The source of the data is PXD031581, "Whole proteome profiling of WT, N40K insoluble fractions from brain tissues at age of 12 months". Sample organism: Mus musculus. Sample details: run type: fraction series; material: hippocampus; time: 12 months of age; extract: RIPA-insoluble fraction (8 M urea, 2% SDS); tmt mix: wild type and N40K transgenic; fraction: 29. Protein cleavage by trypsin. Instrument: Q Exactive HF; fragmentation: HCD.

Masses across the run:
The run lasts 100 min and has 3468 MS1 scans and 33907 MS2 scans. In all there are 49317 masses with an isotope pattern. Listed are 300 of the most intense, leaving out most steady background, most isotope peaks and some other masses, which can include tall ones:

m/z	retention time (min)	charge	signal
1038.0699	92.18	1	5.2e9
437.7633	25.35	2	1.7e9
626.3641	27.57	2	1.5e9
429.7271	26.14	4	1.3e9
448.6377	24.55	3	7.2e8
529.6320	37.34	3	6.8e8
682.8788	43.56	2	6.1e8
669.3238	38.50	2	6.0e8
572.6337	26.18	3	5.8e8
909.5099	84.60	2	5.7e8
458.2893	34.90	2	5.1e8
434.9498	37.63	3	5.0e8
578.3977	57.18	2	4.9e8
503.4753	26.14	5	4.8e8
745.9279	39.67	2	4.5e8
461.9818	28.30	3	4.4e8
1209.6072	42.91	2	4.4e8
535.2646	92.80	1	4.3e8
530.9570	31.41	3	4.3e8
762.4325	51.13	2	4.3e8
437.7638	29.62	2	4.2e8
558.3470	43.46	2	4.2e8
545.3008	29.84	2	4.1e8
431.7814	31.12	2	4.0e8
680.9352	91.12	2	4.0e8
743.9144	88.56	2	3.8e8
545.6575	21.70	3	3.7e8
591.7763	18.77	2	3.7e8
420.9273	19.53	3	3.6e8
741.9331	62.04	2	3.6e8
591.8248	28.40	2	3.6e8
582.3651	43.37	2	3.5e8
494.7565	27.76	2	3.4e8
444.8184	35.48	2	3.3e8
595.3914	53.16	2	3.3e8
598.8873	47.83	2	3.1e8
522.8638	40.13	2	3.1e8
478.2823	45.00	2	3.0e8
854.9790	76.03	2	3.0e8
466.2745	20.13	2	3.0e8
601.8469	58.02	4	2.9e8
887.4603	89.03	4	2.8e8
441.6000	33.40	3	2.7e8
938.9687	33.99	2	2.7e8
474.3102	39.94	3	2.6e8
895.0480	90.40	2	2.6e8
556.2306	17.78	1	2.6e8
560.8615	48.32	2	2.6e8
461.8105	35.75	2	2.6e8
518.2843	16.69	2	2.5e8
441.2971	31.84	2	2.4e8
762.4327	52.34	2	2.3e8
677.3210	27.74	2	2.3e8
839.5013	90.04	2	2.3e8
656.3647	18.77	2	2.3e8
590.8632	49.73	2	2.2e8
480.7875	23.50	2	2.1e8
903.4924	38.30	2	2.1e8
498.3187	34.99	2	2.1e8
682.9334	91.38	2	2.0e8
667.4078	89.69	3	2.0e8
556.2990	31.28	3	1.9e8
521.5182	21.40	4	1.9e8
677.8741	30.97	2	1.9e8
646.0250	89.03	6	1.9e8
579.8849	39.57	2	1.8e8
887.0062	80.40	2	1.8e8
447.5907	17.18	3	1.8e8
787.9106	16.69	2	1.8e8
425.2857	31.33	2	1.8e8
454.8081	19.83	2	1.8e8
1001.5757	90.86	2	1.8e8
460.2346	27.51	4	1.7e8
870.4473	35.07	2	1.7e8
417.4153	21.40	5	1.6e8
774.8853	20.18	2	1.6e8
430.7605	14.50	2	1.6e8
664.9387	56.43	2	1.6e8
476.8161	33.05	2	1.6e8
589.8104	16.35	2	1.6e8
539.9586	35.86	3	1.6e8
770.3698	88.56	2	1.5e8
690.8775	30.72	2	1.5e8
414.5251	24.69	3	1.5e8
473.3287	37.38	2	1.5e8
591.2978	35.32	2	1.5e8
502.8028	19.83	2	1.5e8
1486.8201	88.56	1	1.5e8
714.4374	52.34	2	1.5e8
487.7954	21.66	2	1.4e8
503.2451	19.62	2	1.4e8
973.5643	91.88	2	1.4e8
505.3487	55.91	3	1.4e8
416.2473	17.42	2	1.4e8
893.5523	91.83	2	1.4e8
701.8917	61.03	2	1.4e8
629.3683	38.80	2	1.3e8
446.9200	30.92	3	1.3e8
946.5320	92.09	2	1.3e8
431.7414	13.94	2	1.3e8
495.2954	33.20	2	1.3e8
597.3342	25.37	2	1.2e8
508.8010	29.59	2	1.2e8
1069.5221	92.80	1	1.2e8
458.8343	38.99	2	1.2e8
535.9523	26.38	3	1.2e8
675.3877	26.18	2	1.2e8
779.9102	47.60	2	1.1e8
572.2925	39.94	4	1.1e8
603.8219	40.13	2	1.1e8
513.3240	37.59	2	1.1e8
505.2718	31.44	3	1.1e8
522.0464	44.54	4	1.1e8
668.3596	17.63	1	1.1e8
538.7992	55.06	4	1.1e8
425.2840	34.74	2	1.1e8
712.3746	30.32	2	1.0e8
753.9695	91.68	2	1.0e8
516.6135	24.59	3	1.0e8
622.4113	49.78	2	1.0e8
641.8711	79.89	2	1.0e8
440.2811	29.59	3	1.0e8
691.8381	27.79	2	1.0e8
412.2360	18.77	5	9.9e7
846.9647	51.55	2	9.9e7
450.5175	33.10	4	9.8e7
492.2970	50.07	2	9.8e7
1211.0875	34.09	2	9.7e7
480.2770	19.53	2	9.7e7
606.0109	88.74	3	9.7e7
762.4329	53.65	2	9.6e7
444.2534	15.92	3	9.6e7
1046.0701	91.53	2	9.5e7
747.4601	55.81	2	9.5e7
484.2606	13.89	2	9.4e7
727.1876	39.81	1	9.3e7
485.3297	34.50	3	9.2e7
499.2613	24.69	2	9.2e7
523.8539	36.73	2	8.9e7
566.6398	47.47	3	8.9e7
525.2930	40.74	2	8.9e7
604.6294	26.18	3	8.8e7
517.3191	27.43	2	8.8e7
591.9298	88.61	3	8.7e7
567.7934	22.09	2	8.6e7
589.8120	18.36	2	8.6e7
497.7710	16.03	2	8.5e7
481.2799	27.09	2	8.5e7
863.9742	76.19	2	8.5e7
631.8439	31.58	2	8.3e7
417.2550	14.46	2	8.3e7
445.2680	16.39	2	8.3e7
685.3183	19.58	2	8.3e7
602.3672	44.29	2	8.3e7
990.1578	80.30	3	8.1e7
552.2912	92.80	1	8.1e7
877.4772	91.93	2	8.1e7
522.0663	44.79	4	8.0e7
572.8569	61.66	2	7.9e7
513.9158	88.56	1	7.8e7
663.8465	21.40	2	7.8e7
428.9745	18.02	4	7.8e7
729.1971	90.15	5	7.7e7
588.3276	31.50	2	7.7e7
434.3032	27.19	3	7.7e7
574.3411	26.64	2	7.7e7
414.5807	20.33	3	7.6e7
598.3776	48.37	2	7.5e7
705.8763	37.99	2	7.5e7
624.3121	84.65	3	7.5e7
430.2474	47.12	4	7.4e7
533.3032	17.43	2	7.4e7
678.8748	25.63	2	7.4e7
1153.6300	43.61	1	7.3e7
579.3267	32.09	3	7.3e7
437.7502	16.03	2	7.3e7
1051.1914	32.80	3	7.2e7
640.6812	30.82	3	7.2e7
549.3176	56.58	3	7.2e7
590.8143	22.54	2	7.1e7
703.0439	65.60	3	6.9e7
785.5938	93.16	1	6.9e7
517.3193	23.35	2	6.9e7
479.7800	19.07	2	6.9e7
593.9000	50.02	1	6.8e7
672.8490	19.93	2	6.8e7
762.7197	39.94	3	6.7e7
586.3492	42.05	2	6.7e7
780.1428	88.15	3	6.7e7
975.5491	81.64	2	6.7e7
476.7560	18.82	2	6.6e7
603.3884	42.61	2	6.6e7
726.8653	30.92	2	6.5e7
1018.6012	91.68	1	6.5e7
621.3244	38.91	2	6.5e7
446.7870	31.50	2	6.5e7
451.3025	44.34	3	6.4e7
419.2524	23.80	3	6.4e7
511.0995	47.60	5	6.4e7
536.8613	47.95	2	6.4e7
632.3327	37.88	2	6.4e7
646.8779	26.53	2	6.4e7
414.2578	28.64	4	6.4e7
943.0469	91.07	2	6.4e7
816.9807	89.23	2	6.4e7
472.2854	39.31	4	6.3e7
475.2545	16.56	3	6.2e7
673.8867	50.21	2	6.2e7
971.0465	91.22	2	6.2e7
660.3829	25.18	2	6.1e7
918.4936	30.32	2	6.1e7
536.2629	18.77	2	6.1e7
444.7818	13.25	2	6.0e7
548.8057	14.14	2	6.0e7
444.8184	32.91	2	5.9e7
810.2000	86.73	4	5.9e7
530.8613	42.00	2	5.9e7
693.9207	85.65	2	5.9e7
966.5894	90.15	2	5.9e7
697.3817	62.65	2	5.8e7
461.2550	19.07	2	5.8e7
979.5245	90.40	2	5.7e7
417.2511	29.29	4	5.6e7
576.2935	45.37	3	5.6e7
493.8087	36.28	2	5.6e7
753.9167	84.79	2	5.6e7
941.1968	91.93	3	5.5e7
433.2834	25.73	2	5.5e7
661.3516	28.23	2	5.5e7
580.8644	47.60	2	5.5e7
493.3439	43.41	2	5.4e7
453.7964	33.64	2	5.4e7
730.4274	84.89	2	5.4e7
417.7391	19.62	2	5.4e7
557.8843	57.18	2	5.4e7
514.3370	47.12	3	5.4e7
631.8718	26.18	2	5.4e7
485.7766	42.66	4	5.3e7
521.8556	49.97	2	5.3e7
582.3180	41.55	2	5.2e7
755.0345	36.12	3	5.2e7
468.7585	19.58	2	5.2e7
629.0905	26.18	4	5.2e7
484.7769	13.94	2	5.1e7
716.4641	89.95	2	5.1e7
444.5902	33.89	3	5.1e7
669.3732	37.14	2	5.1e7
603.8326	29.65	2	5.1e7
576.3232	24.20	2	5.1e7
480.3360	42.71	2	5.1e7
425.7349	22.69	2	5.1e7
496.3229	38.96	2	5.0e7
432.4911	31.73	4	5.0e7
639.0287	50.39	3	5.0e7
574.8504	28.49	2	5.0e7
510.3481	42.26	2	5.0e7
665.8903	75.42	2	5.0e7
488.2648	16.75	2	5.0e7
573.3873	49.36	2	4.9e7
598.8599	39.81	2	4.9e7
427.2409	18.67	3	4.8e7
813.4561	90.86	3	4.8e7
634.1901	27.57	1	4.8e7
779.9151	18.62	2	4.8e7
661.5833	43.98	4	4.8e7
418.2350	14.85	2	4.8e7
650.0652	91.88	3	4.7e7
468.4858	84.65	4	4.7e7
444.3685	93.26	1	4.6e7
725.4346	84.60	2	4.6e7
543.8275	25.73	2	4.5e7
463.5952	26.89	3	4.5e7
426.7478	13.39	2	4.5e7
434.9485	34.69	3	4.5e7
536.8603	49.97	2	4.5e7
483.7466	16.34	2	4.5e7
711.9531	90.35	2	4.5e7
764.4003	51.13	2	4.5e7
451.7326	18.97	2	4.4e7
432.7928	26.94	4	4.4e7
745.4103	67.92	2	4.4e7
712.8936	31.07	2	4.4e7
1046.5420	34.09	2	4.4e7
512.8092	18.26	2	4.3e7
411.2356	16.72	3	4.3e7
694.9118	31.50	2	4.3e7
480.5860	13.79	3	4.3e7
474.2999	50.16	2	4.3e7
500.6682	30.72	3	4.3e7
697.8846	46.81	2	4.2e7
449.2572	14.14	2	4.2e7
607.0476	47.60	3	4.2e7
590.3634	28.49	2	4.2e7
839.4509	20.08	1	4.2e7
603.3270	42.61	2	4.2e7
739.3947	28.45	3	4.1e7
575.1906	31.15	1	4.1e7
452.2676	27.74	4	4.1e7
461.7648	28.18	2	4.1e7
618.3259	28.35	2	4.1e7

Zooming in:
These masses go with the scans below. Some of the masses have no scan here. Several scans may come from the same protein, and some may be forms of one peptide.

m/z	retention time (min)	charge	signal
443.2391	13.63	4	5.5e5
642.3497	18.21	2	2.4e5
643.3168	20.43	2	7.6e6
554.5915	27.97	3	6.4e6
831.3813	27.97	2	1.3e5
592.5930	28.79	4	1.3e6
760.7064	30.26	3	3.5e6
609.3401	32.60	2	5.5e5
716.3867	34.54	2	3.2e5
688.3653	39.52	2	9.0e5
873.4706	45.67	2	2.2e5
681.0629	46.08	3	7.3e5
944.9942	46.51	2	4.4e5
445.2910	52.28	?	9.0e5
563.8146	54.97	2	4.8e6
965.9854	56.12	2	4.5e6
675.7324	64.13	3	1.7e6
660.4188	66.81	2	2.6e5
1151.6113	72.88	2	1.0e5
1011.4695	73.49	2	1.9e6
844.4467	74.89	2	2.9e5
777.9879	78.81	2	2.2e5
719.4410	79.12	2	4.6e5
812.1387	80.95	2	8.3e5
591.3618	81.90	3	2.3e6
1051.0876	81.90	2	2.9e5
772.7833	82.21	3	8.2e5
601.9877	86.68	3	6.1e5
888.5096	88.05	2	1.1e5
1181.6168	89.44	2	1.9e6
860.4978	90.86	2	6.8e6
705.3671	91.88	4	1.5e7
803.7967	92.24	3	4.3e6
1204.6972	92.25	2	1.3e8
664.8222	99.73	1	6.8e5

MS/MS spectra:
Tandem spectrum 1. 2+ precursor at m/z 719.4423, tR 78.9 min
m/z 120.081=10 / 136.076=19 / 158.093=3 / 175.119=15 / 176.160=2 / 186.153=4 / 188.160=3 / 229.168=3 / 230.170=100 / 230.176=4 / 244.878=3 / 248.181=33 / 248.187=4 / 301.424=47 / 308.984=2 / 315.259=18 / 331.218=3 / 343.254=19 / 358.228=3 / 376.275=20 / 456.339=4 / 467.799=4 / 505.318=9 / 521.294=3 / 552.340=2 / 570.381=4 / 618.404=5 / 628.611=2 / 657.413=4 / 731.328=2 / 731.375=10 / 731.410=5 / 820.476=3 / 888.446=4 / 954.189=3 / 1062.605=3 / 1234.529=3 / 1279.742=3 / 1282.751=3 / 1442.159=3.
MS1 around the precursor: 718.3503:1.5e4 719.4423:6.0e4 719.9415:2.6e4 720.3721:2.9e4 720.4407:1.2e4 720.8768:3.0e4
Ion assignments:
376.275  y1
505.318  y2
618.404  y3
343.254  b1
456.339  b2
570.381  b3
657.413  b4
820.476  b5
1062.605  b7
315.259  a1
136.076  immonium Y
230.170  whole tag
First choice: (+229.16)-LLNSYLEK(+229.16)
Conf.: almost certain
Source protein: Thymidylate kinase (Dtymk, P97930)

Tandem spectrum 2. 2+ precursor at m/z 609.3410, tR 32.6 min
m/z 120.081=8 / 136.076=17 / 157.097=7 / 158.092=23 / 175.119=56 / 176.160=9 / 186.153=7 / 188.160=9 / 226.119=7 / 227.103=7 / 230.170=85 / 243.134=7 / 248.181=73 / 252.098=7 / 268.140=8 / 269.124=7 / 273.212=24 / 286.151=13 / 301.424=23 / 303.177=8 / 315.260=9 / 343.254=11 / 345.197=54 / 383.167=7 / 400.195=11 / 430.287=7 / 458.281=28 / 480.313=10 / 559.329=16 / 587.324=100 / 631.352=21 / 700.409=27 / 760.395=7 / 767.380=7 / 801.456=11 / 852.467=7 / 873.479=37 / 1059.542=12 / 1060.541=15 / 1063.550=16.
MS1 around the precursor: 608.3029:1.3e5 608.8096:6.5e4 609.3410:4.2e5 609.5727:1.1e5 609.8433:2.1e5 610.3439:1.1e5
Ion assignments:
175.119  y1
303.177  y2
631.352  y5
760.395  y6
873.479  y7
345.197  b1
458.281  b2
587.324  b3
700.409  b4
801.456  b5
158.092  y1-NH3
286.151  y2-NH3
400.195  y3-NH3
430.287  a2
559.329  a3
243.134  int(LE)
230.170  whole tag
First choice: (+229.16)-DLELTNQR
Conf.: almost certain
Source protein: Cerebellar degeneration-related protein 2-like (Cdr2l, A2A6T1)

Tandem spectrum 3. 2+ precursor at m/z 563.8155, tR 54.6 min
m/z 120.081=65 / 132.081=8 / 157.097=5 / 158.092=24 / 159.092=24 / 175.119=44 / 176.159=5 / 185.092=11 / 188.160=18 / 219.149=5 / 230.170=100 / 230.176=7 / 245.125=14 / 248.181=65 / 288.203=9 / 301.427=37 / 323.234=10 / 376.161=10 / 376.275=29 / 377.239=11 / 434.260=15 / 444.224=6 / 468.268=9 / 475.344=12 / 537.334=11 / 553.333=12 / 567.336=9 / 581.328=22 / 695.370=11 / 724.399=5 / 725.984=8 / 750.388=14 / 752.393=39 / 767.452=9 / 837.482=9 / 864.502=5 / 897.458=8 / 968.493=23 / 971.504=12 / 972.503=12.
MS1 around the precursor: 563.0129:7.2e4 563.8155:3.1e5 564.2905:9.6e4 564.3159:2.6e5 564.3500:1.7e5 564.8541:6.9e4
Ion assignments:
175.119  y1
750.388  y7
377.239  b1
434.260  b2
581.328  b3
695.370  b4
752.393  b5
158.092  y1-NH3
245.125  y2-NH3
553.333  a3
724.399  a5
376.161  int(GFNG)
120.081  immonium F
230.170  whole tag
First choice: (+229.16)-FGFNGLSR
Conf.: almost certain
Source protein: DnaJ homolog subfamily B member 5 (Dnajb5, O89114)

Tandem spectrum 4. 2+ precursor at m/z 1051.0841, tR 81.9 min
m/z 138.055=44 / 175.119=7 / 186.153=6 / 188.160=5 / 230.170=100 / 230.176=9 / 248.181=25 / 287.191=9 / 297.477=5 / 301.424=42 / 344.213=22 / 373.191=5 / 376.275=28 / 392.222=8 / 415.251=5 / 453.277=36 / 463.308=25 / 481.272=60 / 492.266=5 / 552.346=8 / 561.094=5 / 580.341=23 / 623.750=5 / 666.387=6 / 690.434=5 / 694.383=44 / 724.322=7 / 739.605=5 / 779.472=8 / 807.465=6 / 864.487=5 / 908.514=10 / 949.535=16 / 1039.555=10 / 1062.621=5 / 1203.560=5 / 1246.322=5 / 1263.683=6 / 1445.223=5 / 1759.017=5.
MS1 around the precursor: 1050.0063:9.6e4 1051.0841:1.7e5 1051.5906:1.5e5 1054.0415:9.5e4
Ion assignments:
376.275  y1
463.308  y2
690.434  y4
949.535  y7
1062.621  y8
287.191  b1
344.213  b2
481.272  b3
580.341  b4
694.383  b5
807.465  b6
908.514  b7
1039.555  b8
453.277  a3
552.346  a4
666.387  a5
779.472  a6
373.191  int(MLGA)
230.170  whole tag
First choice: (+229.16)-GGHVNLTMLGAMQVSK(+229.16)
Conf.: almost certain
Source protein: Succinyl-CoA:3-ketoacid coenzyme A transferase 1, mitochondrial (Oxct1, Q9D0K2)

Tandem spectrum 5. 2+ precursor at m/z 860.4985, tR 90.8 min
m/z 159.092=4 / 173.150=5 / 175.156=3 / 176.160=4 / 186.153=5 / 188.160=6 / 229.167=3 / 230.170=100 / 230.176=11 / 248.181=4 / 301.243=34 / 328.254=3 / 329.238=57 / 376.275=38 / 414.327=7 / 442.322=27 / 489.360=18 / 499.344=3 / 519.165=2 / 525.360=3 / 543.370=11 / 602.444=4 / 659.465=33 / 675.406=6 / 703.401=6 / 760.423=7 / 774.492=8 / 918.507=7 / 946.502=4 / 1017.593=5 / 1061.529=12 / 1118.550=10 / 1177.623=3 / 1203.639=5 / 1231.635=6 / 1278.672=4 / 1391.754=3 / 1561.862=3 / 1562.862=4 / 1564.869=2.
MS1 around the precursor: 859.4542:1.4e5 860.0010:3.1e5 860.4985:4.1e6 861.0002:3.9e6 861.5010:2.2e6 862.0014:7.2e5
Ion assignments:
376.275  y1
489.360  y2
602.444  y3
659.465  y4
774.492  y5
1017.593  y7
1177.623  y8
1278.672  y9
1391.754  y10
329.238  b1
442.322  b2
543.370  b3
703.401  b4
760.423  b5
946.502  b6
1061.529  b7
1118.550  b8
1231.635  b9
525.360  b3-H2O
301.243  a1
414.327  a2
675.406  a4
918.507  a6
1203.639  a9
519.165  int(C(+57.02)GWD)
159.092  immonium W
230.170  whole tag
First choice: (+229.16)-VITC(+57.02)GWDGLIK(+229.16)
Conf.: almost certain
Source protein: Pre-mRNA-processing factor 17 (Cdc40, Q9DC48)

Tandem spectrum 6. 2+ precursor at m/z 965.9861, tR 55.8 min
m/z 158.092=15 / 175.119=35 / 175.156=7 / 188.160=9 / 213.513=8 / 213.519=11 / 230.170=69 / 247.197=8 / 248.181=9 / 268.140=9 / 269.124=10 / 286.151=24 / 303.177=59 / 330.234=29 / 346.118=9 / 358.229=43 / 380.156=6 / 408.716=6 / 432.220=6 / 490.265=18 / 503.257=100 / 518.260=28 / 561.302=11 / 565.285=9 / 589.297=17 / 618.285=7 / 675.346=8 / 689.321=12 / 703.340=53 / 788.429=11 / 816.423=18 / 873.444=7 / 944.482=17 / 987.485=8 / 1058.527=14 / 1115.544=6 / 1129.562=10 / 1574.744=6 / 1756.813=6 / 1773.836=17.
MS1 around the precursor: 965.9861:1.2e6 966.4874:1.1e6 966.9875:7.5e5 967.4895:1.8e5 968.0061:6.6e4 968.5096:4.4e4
Ion assignments:
175.119  y1
303.177  y2
432.220  y3
503.257  y4
618.285  y5
689.321  y6
873.444  y8
987.485  y9
1115.544  y10
358.229  b1
518.260  b2
589.297  b3
703.340  b4
816.423  b5
944.482  b6
1058.527  b7
1129.562  b8
158.092  y1-NH3
286.151  y2-NH3
330.234  a1
490.265  a2
561.302  a3
675.346  a4
788.429  a5
346.118  int(C(+57.02)AN)
230.170  whole tag
First choice: (+229.16)-QC(+57.02)ANLQNAIADAEQR
Conf.: almost certain
Source protein: Keratin, type II cytoskeletal 5 (KRT5, P13647, Homo sapiens) (or a close relative), a common contaminant

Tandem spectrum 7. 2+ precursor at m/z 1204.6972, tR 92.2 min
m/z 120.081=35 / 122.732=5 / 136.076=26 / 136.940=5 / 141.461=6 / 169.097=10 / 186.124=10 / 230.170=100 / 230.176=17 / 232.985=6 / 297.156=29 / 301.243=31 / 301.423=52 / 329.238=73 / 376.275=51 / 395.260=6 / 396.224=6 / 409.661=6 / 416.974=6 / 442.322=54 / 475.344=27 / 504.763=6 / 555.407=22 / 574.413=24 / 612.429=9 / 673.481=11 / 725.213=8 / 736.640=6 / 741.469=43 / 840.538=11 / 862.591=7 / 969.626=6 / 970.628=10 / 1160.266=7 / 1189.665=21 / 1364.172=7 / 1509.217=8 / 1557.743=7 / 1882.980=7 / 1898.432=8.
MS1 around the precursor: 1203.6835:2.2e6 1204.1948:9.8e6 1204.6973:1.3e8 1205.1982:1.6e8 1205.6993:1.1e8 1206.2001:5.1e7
Ion assignments:
376.275  y1
475.344  y2
574.413  y3
673.481  y4
969.626  y7
329.238  b1
442.322  b2
555.407  b3
612.429  b4
741.469  b5
840.538  b6
1189.665  b9
301.243  a1
169.097  int(PA)
297.156  int(PAQ)
396.224  int(PAQV)
120.081  immonium F
136.076  immonium Y
230.170  whole tag
First choice: (+229.16)-VILGEVFSDYSPAQVVVK(+229.16)
Conf.: almost certain
Source protein: non-specific serine/threonine protein kinase (Lmtk3, A0A3B2WCD2)

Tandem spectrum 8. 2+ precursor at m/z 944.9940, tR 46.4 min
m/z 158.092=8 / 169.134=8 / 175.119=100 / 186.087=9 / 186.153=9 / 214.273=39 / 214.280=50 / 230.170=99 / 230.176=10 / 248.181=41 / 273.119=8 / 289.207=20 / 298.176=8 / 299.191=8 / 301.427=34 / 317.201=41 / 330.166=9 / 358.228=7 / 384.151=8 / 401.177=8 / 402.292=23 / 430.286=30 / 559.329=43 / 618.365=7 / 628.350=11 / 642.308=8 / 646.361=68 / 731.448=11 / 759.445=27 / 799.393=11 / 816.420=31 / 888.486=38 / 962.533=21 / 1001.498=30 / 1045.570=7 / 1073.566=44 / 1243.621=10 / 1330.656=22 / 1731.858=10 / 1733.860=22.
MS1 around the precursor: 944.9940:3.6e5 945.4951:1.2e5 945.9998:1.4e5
Ion assignments:
175.119  y1
816.420  y7
1001.498  y9
1243.621  y11
1330.656  y12
317.201  b1
430.286  b2
559.329  b3
646.361  b4
759.445  b5
888.486  b6
1073.566  b8
158.092  y1-NH3
273.119  y2-NH3
401.177  y3-NH3
799.393  y7-NH3
628.350  b4-H2O
289.207  a1
402.292  a2
618.365  a4
731.448  a5
1045.570  a8
186.087  int(GQ)
298.176  int(PVT)
330.166  int(LES)
642.308  int(PVTTQD)
230.170  whole tag
First choice: (+229.16)-SLESLEGQPVTTQDR
Conf.: almost certain
Source protein: Centriolin (Cntrl, A2AL36)

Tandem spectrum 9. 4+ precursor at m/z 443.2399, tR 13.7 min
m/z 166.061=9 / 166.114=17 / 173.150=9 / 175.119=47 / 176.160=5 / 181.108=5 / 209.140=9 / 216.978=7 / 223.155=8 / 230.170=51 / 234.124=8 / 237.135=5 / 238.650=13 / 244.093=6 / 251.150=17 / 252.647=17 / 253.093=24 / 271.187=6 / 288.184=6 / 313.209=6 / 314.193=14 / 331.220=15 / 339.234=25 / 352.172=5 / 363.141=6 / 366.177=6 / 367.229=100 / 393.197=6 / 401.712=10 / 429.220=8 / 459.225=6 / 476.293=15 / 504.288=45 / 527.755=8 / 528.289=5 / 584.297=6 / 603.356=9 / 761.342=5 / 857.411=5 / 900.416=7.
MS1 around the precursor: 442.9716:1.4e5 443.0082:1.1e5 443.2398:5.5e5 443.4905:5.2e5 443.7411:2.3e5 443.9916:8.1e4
Ion assignments:
175.119  y1
331.220  y2
166.114  y2++
401.712  y6++
459.225  y7++
527.755  y8++
352.172  y8+++
584.297  y9++
367.229  b1
504.288  b2
252.647  b2++
603.356  b3
313.209  y2-H2O
314.193  y2-NH3
429.220  y3-NH3
528.289  y4-NH3
393.197  y6-NH3++
900.416  y7-NH3
339.234  a1
476.293  a2
209.140  int(HV-CO)
223.155  int(LH-CO)
237.135  int(HV)
244.093  int(DQ)
251.150  int(LH)
253.093  int(HD)
366.177  int(LHD)
230.170  whole tag
First choice: (+229.16)-HHVLHDQEVDRR
Conf.: almost certain
Source protein: 2-oxoglutarate dehydrogenase-like, mitochondrial (Ogdhl, E9Q7L0)

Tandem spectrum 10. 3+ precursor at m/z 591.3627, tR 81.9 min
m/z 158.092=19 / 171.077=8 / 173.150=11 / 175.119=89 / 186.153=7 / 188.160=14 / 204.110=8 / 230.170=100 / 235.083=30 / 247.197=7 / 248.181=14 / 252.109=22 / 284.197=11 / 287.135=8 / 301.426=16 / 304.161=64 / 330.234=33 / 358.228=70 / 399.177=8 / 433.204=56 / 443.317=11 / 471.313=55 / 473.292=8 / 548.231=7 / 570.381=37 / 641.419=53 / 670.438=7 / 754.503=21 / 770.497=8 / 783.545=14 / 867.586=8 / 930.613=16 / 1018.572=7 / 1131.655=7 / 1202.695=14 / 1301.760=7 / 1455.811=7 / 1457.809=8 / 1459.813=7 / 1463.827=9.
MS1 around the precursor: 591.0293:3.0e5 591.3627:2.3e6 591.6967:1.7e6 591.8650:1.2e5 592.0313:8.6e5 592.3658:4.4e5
Ion assignments:
175.119  y1
304.161  y2
433.204  y3
548.231  y4
1018.572  y6
1131.655  y7
1202.695  y8
1301.760  y9
358.228  b1
471.313  b2
570.381  b3
641.419  b4
754.503  b5
867.586  b6
670.438  b8++
158.092  y1-NH3
287.135  y2-NH3
330.234  a1
443.317  a2
284.197  int(LVA)
473.292  int(K(+229.16)D)
230.170  whole tag
First choice: (+229.16)-QLVALLK(+229.16)DEER
Conf.: almost certain
Source protein: Epsin-2 (Epn2, Q8CHU3)

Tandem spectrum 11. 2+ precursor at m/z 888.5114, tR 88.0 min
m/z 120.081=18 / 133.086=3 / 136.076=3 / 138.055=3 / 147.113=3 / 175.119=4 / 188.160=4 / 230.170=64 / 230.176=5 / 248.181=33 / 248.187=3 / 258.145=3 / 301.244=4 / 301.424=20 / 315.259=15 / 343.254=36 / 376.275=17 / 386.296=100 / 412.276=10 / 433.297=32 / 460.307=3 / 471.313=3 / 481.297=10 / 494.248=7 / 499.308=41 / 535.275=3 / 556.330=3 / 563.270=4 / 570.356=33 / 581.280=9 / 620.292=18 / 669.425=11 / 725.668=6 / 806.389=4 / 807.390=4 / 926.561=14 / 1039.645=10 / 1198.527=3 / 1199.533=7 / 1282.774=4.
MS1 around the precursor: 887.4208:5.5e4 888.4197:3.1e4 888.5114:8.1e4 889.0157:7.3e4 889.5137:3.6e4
Ion assignments:
376.275  y1
433.297  y2
570.356  y3
669.425  y4
926.561  y7
1039.645  y8
1282.774  y11
343.254  b1
494.248  b2
581.280  b3
563.270  b3-H2O
620.292  b4-H2O
315.259  a1
258.145  int(GTV)
230.170  whole tag
First choice: (+229.16)-LC(+47.98)SGVLGTVVHGK(+229.16)
Conf.: highly likely
Source protein: Mitochondrial carrier homolog 2 (Mtch2, Q791V5)

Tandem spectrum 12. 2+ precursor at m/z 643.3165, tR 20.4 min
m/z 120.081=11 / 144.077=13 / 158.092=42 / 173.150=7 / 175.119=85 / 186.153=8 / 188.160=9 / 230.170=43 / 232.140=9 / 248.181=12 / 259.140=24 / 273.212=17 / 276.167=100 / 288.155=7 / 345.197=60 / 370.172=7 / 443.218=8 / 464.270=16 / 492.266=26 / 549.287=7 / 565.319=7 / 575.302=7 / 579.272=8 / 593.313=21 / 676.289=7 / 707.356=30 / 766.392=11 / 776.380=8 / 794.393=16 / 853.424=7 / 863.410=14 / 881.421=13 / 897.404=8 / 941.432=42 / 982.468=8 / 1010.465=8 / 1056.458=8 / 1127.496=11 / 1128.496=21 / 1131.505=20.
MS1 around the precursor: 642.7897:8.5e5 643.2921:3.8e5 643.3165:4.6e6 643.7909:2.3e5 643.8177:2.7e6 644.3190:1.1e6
Ion assignments:
175.119  y1
276.167  y2
579.272  y5
941.432  y8
345.197  b1
492.266  b2
593.313  b3
707.356  b4
794.393  b5
881.421  b6
1010.465  b7
158.092  y1-NH3
259.140  y2-NH3
676.289  y6-NH3
575.302  b3-H2O
776.380  b5-H2O
863.410  b6-H2O
464.270  a2
565.319  a3
766.392  a5
853.424  a6
982.468  a7
120.081  immonium F
230.170  whole tag
First choice: (+229.16)-DFTNSSETR
Conf.: almost certain
Source protein: CLIP-associating protein 2 (Clasp2, Q8BRT1)

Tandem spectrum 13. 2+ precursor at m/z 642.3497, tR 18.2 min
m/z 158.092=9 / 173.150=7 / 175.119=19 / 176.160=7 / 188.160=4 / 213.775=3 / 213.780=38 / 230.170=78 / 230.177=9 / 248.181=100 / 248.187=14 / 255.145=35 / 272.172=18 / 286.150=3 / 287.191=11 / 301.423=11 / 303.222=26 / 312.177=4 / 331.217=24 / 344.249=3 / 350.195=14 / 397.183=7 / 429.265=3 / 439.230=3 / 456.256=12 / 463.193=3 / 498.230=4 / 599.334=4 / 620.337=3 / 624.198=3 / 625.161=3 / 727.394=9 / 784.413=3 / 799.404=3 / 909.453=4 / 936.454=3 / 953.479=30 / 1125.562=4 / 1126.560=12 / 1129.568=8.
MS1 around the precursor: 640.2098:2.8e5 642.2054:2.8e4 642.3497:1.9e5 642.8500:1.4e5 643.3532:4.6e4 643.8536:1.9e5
Ion assignments:
175.119  y1
272.172  y2
456.256  y4
799.404  y7
953.479  y9
331.217  b1
599.334  b4
727.394  b5
158.092  y1-NH3
255.145  y2-NH3
439.230  y4-NH3
936.454  y9-NH3
303.222  a1
397.183  int(PGNQ)
498.230  int(PGNQT)
230.170  whole tag
First choice: (+229.16)-TPGNQTPSPR
Conf.: almost certain
Source protein: Probable ATP-dependent RNA helicase DDX20 (Ddx20, Q9JJY4)

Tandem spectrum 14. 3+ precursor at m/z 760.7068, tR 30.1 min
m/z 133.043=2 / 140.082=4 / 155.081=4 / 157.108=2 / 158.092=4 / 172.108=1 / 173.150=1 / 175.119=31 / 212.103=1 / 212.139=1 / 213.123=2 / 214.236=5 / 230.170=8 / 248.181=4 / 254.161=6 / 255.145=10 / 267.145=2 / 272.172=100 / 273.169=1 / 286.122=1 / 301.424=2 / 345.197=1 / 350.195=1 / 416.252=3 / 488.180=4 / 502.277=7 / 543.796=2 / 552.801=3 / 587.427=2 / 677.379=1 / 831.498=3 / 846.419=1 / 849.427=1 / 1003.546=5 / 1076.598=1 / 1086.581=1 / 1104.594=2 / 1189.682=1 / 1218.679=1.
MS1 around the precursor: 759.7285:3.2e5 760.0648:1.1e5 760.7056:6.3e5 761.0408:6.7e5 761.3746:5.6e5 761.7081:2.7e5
Ion assignments:
175.119  y1
272.172  y2
587.427  b1
831.498  b3
416.252  b3++
1003.546  b5
502.277  b5++
1104.594  b6
552.801  b6++
157.108  y1-H2O
158.092  y1-NH3
254.161  y2-H2O
255.145  y2-NH3
1086.581  b6-H2O
543.796  b6-H2O++
1076.598  a6
155.081  int(GP)
212.103  int(GPG)
286.122  int(PGM)
488.180  int(PGMSD)
133.043  immonium C(cam)
230.170  whole tag
First choice: (+229.16)-K(+229.16)EDGDTIC(+57.02)SGPGMSDPR
Conf.: highly likely
Source protein: CLIP-associating protein 2 (Clasp2, Q8BRT1)

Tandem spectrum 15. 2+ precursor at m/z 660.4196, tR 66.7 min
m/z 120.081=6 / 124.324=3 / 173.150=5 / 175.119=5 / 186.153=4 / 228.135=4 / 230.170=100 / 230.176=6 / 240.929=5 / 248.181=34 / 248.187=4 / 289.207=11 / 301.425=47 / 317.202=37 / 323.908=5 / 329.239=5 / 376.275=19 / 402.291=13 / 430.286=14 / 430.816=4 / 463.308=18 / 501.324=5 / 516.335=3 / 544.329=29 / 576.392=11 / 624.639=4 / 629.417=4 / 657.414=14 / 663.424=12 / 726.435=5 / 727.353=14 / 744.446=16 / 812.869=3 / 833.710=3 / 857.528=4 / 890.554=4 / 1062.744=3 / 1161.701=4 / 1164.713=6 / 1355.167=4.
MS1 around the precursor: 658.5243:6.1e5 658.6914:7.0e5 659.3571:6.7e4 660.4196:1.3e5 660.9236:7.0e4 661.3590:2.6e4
Ion assignments:
376.275  y1
463.308  y2
576.392  y3
663.424  y4
890.554  y6
317.202  b1
430.286  b2
544.329  b3
657.414  b4
744.446  b5
857.528  b6
726.435  b5-H2O
289.207  a1
402.291  a2
516.335  a3
629.417  a4
228.135  int(LN)
230.170  whole tag
First choice: (+229.16)-SLNLSLSK(+229.16)
Conf.: almost certain
Source protein: Centriolin (Cntrl, A2AL36)

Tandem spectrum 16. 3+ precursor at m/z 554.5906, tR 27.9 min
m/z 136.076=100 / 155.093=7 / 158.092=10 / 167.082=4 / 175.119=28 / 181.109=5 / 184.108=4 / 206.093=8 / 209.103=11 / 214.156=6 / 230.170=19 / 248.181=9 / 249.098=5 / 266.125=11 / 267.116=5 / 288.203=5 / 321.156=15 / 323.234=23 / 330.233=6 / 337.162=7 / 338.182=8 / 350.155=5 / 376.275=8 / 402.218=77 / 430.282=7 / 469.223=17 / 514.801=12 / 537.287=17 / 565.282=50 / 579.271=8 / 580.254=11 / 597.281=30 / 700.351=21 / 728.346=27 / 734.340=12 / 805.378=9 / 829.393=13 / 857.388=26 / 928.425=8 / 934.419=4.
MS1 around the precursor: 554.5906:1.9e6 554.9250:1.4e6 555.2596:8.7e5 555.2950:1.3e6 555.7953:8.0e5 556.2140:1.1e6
Ion assignments:
175.119  y1
338.182  y2
469.223  y3
597.281  y4
734.340  y5
805.378  y6
934.419  y7
402.218  b2
565.282  b3
728.346  b4
857.388  b5
928.425  b6
158.092  y1-NH3
321.156  y2-NH3
579.271  y4-H2O
580.254  y4-NH3
537.287  a3
700.351  a4
829.393  a5
181.109  int(AH-CO)
209.103  int(AH)
266.125  int(HQ)
337.162  int(AHQ)
136.076  immonium Y
230.170  whole tag
First choice: (+229.16)-GDYYEAHQMYR
Conf.: almost certain
Source protein: Golgi to ER traffic protein 4 homolog (Get4, Q9D1H7)

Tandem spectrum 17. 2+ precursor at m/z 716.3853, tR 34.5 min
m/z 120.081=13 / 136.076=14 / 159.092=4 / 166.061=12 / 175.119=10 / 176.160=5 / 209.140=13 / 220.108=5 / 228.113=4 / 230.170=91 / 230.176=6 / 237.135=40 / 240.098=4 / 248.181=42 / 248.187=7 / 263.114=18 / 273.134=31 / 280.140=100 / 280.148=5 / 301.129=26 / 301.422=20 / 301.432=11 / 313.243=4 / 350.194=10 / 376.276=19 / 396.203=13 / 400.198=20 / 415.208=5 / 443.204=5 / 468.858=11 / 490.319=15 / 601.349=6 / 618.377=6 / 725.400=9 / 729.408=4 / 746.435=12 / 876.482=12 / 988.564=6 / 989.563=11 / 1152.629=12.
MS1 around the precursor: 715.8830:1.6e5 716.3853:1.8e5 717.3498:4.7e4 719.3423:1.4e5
Ion assignments: none made
First choice: none found

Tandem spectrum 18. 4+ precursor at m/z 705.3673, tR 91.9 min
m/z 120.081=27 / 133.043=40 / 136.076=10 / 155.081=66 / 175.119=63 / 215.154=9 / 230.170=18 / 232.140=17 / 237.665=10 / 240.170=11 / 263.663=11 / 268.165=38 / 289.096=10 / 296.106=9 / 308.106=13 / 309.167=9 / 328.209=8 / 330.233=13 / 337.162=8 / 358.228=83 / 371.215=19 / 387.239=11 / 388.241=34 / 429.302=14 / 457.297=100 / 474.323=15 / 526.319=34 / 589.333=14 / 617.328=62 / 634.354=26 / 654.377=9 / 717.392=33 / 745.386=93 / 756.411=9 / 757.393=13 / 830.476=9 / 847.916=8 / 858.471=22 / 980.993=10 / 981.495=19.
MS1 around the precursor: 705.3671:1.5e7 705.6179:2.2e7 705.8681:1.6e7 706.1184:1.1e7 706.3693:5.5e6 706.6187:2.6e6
Ion assignments:
175.119  y1
388.241  y3
980.993  y17++
358.228  b1
457.297  b2
617.328  b3
745.386  b4
858.471  b5
371.215  y3-NH3
756.411  y7-H2O
757.393  y7-NH3
330.233  a1
429.302  a2
589.333  a3
717.392  a4
830.476  a5
155.081  int(PG)
268.165  int(LPG)
289.096  int(C(+57.02)Q)
308.106  int(FC(+57.02))
337.162  int(AQH)
120.081  immonium F
133.043  immonium C(cam)
136.076  immonium Y
230.170  whole tag
981.495  y17++ iso1
First choice: (+229.16)-QVC(+57.02)QLPGLFC(+57.02)YAQHIASIDGRR
Conf.: highly likely
Source protein: Mitochondrial carrier homolog 2 (Mtch2, Q791V5)

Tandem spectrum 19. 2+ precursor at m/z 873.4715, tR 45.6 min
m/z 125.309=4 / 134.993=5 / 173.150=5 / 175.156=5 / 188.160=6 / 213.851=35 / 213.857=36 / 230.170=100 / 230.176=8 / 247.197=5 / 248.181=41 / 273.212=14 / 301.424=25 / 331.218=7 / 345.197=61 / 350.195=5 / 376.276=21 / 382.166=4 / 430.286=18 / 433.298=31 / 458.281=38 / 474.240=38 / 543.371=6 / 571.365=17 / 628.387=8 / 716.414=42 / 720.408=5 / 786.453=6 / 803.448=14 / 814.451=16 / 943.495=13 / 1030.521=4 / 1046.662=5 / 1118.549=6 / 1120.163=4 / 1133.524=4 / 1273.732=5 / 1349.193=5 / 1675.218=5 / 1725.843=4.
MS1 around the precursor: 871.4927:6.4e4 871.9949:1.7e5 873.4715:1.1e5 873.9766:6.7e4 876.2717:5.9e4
Ion assignments:
376.276  y1
433.298  y2
716.414  y5
803.448  y6
1118.549  y9
345.197  b1
458.281  b2
571.365  b3
628.387  b4
814.451  b6
943.495  b7
1030.521  b8
430.286  a2
543.371  a3
786.453  a6
230.170  whole tag
First choice: (+229.16)-DLLGGEESPGEGK(+229.16)
Conf.: almost certain
Source protein: Cerebellar degeneration-related protein 2-like (Cdr2l, A2A6T1)

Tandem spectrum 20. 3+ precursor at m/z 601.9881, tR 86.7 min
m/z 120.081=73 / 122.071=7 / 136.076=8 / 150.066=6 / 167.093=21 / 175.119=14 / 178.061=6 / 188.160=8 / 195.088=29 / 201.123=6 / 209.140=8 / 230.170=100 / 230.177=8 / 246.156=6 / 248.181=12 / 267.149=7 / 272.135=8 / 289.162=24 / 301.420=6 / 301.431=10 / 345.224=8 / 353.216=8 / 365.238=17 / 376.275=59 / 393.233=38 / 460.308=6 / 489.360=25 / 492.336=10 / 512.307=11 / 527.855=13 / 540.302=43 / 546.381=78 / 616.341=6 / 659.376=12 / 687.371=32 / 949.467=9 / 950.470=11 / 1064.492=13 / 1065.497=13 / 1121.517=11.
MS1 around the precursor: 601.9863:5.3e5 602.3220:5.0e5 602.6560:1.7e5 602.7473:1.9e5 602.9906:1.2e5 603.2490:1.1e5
Ion assignments:
376.275  y1
489.360  y2
546.381  y3
393.233  b1
540.302  b2
687.371  b3
949.467  b5
1064.492  b6
1121.517  b7
365.238  a1
512.307  a2
659.376  a3
167.093  int(GH-CO)
195.088  int(GH)
120.081  immonium F
136.076  immonium Y
230.170  whole tag
950.470  b5 iso1
1065.497  b6 iso1
First choice: (+229.16)-YFFFDDGHGLK(+229.16)
Conf.: almost certain
Source protein: Adipocyte-related X-chromosome expressed sequence 1 (Arxes1, C0HK79)

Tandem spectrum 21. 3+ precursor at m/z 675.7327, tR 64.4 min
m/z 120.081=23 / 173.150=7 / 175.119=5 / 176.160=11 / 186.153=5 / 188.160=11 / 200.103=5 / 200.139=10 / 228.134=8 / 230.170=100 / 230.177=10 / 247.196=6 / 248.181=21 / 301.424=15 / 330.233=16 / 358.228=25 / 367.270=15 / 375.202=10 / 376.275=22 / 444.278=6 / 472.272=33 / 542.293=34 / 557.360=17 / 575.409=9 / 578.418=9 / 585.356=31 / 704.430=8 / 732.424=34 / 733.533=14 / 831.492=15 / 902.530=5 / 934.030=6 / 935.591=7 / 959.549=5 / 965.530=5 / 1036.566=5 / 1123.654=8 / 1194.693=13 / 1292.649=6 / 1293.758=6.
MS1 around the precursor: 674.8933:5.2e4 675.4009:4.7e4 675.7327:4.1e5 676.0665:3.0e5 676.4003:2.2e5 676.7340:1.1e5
Ion assignments:
376.275  y1
733.533  y2
367.270  y2++
935.591  y4
1123.654  y6
1194.693  y7
1293.758  y8
358.228  b1
472.272  b2
585.356  b3
732.424  b4
831.492  b5
902.530  b6
959.549  b7
1292.649  b10
330.233  a1
444.278  a2
557.360  a3
704.430  a4
200.139  int(NL-CO)
228.134  int(NL)
375.202  int(NLF)
120.081  immonium F
230.170  whole tag
First choice: (+229.16)-QNLFVAGMSDK(+229.16)K(+229.16)
Conf.: almost certain
Source protein: Pre-mRNA-processing factor 17 (Cdc40, Q9DC48)

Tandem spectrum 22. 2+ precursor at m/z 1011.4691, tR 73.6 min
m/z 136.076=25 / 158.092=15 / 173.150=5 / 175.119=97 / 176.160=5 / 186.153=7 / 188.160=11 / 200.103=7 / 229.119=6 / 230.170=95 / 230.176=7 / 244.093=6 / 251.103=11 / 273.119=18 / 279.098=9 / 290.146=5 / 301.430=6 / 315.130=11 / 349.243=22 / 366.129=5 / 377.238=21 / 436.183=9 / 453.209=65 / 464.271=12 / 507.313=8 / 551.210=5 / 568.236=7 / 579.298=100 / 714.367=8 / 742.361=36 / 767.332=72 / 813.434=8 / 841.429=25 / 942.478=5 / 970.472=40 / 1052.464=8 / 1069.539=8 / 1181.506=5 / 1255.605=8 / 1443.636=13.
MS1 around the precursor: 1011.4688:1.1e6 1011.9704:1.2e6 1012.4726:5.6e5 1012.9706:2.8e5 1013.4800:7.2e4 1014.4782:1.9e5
Ion assignments:
175.119  y1
290.146  y2
453.209  y3
568.236  y4
767.332  y6
1052.464  y9
1181.506  y10
1443.636  y12
377.238  b1
464.271  b2
579.298  b3
742.361  b4
841.429  b5
970.472  b6
1069.539  b7
1255.605  b9
158.092  y1-NH3
273.119  y2-NH3
436.183  y3-NH3
551.210  y4-NH3
349.243  a1
714.367  a4
813.434  a5
942.478  a6
200.103  int(AQ)
229.119  int(VE)
244.093  int(QD)
251.103  int(DY-CO)
279.098  int(DY)
315.130  int(DAQ)
366.129  int(SDY)
136.076  immonium Y
230.170  whole tag
First choice: (+229.16)-FSDYVEVADAQDYDR
Conf.: almost certain
Source protein: Phosphatase and actin regulator 1 (Phactr1, Q2M3X8)

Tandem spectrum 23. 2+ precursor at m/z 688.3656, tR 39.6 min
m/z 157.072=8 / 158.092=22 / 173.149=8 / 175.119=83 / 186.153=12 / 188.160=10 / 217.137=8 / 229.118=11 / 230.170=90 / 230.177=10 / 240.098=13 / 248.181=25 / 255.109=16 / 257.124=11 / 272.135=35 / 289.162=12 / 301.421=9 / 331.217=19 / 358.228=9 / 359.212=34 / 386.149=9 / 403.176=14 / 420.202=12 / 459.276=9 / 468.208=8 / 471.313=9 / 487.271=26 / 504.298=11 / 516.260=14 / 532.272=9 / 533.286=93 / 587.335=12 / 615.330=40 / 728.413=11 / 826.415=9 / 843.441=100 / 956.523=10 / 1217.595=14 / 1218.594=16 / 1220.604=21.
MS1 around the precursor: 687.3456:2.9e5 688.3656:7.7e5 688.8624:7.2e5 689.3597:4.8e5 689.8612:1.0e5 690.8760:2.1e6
Ion assignments:
175.119  y1
289.162  y2
420.202  y3
533.286  y4
359.212  b1
487.271  b2
615.330  b3
728.413  b4
843.441  b5
956.523  b6
158.092  y1-NH3
272.135  y2-NH3
403.176  y3-NH3
516.260  y4-NH3
826.415  b5-NH3
331.217  a1
459.276  a2
587.335  a3
229.118  int(LD)
257.124  int(QQ)
230.170  whole tag
First choice: (+229.16)-EQQLDIMNR
Conf.: almost certain
Source protein: Centriolin (Cntrl, A2AL36)

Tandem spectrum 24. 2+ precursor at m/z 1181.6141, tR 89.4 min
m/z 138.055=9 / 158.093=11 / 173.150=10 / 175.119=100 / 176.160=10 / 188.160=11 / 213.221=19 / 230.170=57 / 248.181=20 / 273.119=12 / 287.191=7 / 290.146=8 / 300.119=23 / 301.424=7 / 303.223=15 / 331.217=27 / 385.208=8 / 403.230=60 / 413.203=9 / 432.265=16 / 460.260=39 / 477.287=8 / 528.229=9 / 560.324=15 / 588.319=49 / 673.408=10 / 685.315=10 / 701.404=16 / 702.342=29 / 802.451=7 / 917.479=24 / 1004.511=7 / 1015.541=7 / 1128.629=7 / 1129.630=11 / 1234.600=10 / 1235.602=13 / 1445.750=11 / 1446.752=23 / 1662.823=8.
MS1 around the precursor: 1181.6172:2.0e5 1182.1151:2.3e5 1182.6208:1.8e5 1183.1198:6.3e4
Ion assignments:
175.119  y1
290.146  y2
403.230  y3
702.342  y6
1015.541  y9
1128.629  y10
1445.750  y13
331.217  b1
460.260  b2
588.319  b3
701.404  b4
802.451  b5
917.479  b6
1004.511  b7
1234.600  b9
158.093  y1-NH3
273.119  y2-NH3
685.315  y6-NH3
303.223  a1
432.265  a2
560.324  a3
673.408  a4
300.119  int(PSD)
413.203  int(LPSD)
528.229  int(PSDID)
230.170  whole tag
1235.602  b9 iso1
First choice: (+229.16)-TEQLTDSTEISLLPSDIDR
Conf.: almost certain
Source protein: Glycerol-3-phosphate dehydrogenase, mitochondrial (Gpd2, Q64521)

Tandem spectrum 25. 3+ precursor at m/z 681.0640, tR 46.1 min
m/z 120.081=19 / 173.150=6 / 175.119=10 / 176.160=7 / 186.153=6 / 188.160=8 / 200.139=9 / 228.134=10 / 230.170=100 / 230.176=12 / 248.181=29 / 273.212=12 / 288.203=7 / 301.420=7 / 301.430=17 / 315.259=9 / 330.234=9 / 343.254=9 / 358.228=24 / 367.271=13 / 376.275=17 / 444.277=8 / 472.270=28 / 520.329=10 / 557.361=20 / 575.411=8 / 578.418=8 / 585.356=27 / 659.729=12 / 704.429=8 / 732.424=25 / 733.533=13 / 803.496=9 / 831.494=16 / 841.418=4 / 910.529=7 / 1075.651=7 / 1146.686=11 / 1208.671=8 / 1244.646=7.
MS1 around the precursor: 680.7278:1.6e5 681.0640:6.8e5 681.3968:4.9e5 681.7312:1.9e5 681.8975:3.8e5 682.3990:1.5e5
Against scan 21, the neutral mass is about 15.99 Da heavier. Recurring here: scan 21's b1, b2, b3, b4, b5, y1, y2 and y2++.
Ion assignments:
376.275  y1
733.533  y2
367.271  y2++
358.228  b1
472.270  b2
585.356  b3
732.424  b4
831.494  b5
1075.651  y6-CH4SO
1146.686  y7-CH4SO
1244.646  b10-CH4SO
330.234  a1
444.277  a2
557.361  a3
704.429  a4
803.496  a5
659.729  prec-CH4SO+++
228.134  int(VAG)
120.081  immonium F
230.170  whole tag
First choice: (+229.16)-QNLFVAGM(+15.99)SDK(+229.16)K(+229.16)
Conf.: almost certain
Source protein: Pre-mRNA-processing factor 17 (Cdc40, Q9DC48)

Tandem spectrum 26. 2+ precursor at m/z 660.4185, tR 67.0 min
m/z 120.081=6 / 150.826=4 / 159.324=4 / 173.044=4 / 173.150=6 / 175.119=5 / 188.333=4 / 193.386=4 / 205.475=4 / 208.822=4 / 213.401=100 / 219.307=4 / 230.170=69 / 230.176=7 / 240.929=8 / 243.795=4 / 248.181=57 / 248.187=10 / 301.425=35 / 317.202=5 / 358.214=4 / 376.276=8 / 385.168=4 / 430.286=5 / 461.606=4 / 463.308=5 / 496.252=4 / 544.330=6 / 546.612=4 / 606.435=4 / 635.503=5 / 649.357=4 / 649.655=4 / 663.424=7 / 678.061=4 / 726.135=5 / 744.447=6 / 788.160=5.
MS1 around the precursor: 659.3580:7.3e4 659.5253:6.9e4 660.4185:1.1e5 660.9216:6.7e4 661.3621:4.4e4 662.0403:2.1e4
Same precursor as scan 15 and at about the same time. Recurring here: scan 15's b1, b2, b3, b5, y1, y2 and y4.
Ion assignments:
376.276  y1
463.308  y2
663.424  y4
317.202  b1
430.286  b2
544.330  b3
744.447  b5
230.170  whole tag
First choice: (+229.16)-SLNLSLSK(+229.16)
Conf.: highly likely
Source protein: Centriolin (Cntrl, A2AL36)

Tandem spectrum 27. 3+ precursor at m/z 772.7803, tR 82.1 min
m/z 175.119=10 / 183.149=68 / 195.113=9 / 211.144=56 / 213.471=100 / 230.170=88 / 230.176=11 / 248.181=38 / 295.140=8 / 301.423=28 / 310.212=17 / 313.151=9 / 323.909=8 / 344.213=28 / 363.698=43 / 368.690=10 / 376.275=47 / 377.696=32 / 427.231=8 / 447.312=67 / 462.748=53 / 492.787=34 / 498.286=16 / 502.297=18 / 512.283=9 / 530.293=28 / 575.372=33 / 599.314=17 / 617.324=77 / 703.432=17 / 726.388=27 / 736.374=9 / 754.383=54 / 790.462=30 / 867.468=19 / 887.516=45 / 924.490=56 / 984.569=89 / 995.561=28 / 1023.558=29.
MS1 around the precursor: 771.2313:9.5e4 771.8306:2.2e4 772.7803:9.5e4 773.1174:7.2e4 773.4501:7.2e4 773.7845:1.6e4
Ion assignments:
376.275  y1
447.312  y2
575.372  y3
703.432  y4
790.462  y5
887.516  y6
984.569  y7
492.787  y7++
344.213  b1
530.293  b2
617.324  b3
754.383  b4
377.696  b4++
867.468  b5
924.490  b6
462.748  b6++
1023.558  b7
512.283  b7++
599.314  b3-H2O
736.374  b4-H2O
368.690  b4-H2O++
502.297  a2
726.388  a4
995.561  a7
183.149  int(PI-CO)
195.113  int(PP)
211.144  int(PI)
295.140  int(PSQ-H2O)
310.212  int(VPI)
313.151  int(PSQ)
230.170  whole tag
First choice: (+229.16)-NWSHLGVPIVPPSQQAK(+229.16)
Conf.: almost certain
Source protein: Syntaxin-binding protein 3 (Stxbp3, Q60770)

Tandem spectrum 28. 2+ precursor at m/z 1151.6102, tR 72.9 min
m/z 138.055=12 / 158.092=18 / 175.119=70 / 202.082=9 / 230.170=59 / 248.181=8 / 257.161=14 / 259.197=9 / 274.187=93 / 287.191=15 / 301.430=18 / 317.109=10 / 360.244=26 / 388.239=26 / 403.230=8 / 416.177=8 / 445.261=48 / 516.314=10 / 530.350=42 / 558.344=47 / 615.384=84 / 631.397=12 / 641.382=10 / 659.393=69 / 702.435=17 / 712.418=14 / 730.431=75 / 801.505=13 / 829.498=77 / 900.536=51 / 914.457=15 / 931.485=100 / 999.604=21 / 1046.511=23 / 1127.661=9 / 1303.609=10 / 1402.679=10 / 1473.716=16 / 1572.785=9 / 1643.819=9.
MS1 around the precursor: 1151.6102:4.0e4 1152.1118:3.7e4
Ion assignments:
175.119  y1
274.187  y2
403.230  y3
516.314  y4
615.384  y5
931.485  y8
1046.511  y9
1303.609  y11
1402.679  y12
1473.716  y13
1643.819  y15
287.191  b1
388.239  b2
445.261  b3
558.344  b4
659.393  b5
730.431  b6
829.498  b7
900.536  b8
999.604  b9
1127.661  b10
158.092  y1-NH3
257.161  y2-NH3
914.457  y8-NH3
641.382  b5-H2O
712.418  b6-H2O
259.197  a1
360.244  a2
530.350  a4
631.397  a5
702.435  a6
801.505  a7
202.082  int(NS)
317.109  int(DNS)
416.177  int(NSDV)
230.170  whole tag
First choice: (+229.16)-GTGLTAVAVQEDNSDVIEVR
Conf.: almost certain
Source protein: Sushi domain-containing protein 2 (Susd2, Q9DBX3)

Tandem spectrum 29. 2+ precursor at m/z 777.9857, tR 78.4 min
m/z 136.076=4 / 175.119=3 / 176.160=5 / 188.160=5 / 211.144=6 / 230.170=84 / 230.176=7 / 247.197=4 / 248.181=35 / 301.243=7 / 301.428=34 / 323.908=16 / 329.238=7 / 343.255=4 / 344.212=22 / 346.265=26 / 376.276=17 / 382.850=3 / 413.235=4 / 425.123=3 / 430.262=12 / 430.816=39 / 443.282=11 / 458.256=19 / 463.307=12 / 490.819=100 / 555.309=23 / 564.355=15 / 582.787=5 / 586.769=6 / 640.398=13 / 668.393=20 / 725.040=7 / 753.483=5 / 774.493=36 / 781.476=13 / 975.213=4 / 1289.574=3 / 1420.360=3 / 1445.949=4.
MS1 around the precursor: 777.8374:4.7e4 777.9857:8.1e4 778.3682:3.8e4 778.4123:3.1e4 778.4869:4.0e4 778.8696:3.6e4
Ion assignments:
376.276  y1
463.307  y2
564.355  y3
774.493  y5
344.212  b1
458.256  b2
555.309  b3
668.393  b4
781.476  b5
430.262  a2
640.398  a4
753.483  a5
230.170  whole tag
First choice: (+229.16)-NNPLLPLTSK(+229.16)
Conf.: almost certain
Source protein: X-linked interleukin-1 receptor accessory protein-like 2 (Il1rapl2, Q9ERS6)

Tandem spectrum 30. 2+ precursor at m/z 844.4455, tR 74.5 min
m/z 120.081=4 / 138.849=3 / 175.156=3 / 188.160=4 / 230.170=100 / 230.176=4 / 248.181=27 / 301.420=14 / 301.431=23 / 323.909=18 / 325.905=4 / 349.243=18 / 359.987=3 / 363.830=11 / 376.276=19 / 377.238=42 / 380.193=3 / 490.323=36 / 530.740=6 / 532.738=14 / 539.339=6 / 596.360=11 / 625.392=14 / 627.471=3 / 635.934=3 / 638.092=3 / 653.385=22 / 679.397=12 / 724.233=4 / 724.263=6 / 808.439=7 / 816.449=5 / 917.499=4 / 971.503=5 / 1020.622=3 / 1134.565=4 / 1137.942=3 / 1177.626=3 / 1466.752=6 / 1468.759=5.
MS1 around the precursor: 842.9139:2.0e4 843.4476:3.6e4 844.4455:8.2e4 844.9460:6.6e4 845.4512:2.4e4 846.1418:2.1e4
Ion assignments:
376.276  y1
539.339  y2
596.360  y3
377.238  b1
490.323  b2
653.385  b3
816.449  b4
679.397  y4-CH4SO
808.439  y5-CH4SO
971.503  y6-CH4SO
1134.565  y7-CH4SO
349.243  a1
625.392  a3
120.081  immonium F
230.170  whole tag
First choice: (+229.16)-FLYYEM(+15.99)GYK(+229.16)
Conf.: almost certain
Source protein: Glycerol-3-phosphate dehydrogenase, mitochondrial (Gpd2, Q64521)

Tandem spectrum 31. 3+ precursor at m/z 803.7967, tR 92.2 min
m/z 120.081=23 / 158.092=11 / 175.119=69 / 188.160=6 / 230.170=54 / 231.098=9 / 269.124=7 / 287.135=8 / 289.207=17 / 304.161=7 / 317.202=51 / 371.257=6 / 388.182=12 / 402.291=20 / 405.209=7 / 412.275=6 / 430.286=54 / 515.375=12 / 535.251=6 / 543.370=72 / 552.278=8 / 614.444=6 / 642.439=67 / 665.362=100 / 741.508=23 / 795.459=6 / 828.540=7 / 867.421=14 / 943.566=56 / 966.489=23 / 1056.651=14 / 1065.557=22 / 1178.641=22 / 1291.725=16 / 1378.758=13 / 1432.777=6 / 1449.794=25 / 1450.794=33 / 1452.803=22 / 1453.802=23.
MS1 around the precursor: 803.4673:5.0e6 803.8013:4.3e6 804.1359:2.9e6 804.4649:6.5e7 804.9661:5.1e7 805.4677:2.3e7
Ion assignments:
1056.651  y8
120.081  immonium F
230.170  whole tag
First choice: (+229.16)-VILGEVFSDYSPAQVVVK(+229.16) with an M+1 precursor
Conf.: about even
Other candidates: (+229.16)-K(+229.16)YARFFISNLASFTER with an M+1 precursor (less likely); (+229.16)-VILGEVFSDYSPAQ(+0.98)VVVK(+229.16) (less likely)
Source protein: non-specific serine/threonine protein kinase (Lmtk3, A0A3B2WCD2), if the peptide is right

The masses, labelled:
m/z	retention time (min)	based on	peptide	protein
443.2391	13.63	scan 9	(+229.16)-HHVLHDQEVDRR	Ogdhl
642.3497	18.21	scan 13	(+229.16)-TPGNQTPSPR	Ddx20
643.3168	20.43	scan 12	(+229.16)-DFTNSSETR	Clasp2
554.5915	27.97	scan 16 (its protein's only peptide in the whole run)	(+229.16)-GDYYEAHQMYR	Get4 (rests on one peptide)
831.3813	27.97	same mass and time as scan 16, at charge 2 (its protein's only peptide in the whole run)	(+229.16)-GDYYEAHQMYR	Get4 (rests on one peptide)
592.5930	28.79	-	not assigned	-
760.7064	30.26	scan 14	(+229.16)-K(+229.16)EDGDTIC(+57.02)SGPGMSDPR	Clasp2
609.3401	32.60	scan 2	(+229.16)-DLELTNQR	Cdr2l
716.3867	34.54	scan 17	not assigned	-
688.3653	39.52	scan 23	(+229.16)-EQQLDIMNR	Cntrl
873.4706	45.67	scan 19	(+229.16)-DLLGGEESPGEGK(+229.16)	Cdr2l
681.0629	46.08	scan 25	(+229.16)-QNLFVAGM(+15.99)SDK(+229.16)K(+229.16)	Cdc40
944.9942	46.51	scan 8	(+229.16)-SLESLEGQPVTTQDR	Cntrl
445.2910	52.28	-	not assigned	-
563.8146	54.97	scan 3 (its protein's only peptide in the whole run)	(+229.16)-FGFNGLSR	Dnajb5 (rests on one peptide)
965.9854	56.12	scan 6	(+229.16)-QC(+57.02)ANLQNAIADAEQR	KRT5 of Homo sapiens (or a close relative), a contaminant
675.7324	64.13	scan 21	(+229.16)-QNLFVAGMSDK(+229.16)K(+229.16)	Cdc40
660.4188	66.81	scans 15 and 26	(+229.16)-SLNLSLSK(+229.16)	Cntrl
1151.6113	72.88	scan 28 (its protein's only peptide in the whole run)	(+229.16)-GTGLTAVAVQEDNSDVIEVR	Susd2 (rests on one peptide)
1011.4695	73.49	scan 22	(+229.16)-FSDYVEVADAQDYDR	Phactr1
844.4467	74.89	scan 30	(+229.16)-FLYYEM(+15.99)GYK(+229.16)	Gpd2
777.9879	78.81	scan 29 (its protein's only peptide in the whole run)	(+229.16)-NNPLLPLTSK(+229.16)	Il1rapl2 (rests on one peptide)
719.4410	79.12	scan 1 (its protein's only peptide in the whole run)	(+229.16)-LLNSYLEK(+229.16)	Dtymk (rests on one peptide)
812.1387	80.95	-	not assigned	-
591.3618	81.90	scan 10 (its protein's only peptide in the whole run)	(+229.16)-QLVALLK(+229.16)DEER	Epn2 (rests on one peptide)
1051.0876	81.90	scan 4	(+229.16)-GGHVNLTMLGAMQVSK(+229.16)	Oxct1
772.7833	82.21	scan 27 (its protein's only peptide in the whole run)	(+229.16)-NWSHLGVPIVPPSQQAK(+229.16)	Stxbp3 (rests on one peptide)
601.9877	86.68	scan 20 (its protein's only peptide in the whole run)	(+229.16)-YFFFDDGHGLK(+229.16)	Arxes1 (rests on one peptide)
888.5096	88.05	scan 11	(+229.16)-LC(+47.98)SGVLGTVVHGK(+229.16)	Mtch2
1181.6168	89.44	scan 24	(+229.16)-TEQLTDSTEISLLPSDIDR	Gpd2
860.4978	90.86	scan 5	(+229.16)-VITC(+57.02)GWDGLIK(+229.16)	Cdc40
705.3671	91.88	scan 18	(+229.16)-QVC(+57.02)QLPGLFC(+57.02)YAQHIASIDGRR	Mtch2
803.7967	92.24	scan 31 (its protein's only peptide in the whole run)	(+229.16)-VILGEVFSDYSPAQVVVK(+229.16) with an M+1 precursor (uncertain)	Lmtk3, if the peptide is right (rests on one peptide)
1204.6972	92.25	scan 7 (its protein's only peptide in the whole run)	(+229.16)-VILGEVFSDYSPAQVVVK(+229.16)	Lmtk3 (rests on one peptide)
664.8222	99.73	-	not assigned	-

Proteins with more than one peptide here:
- Scans 2 and 19: 2 peptides of Cerebellar degeneration-related protein 2-like (Cdr2l, A2A6T1). These scans cover residues 93-100 and 400-412 of its 465 residues.
- Scans 5, 21 and 25: 2 peptides of Pre-mRNA-processing factor 17 (Cdc40, Q9DC48). These scans cover residues 388-399 and 566-576 of its 579 residues.
- Scans 8, 15, 23 and 26: 3 peptides of Centriolin (Cntrl, A2AL36). These scans cover residues 102-109, 246-260 and 562-570 of its 2334 residues.
- Scans 11 and 18: 2 peptides of Mitochondrial carrier homolog 2 (Mtch2, Q791V5). These scans cover residues 47-68 and 78-90 of its 303 residues.
- Scans 12 and 14: 2 peptides of CLIP-associating protein 2 (Clasp2, Q8BRT1). These scans cover residues 803-811 and 961-977 of its 1286 residues.
- Scans 24 and 30: 2 peptides of Glycerol-3-phosphate dehydrogenase, mitochondrial (Gpd2, Q64521). These scans cover residues 598-606 and 609-627 of its 727 residues.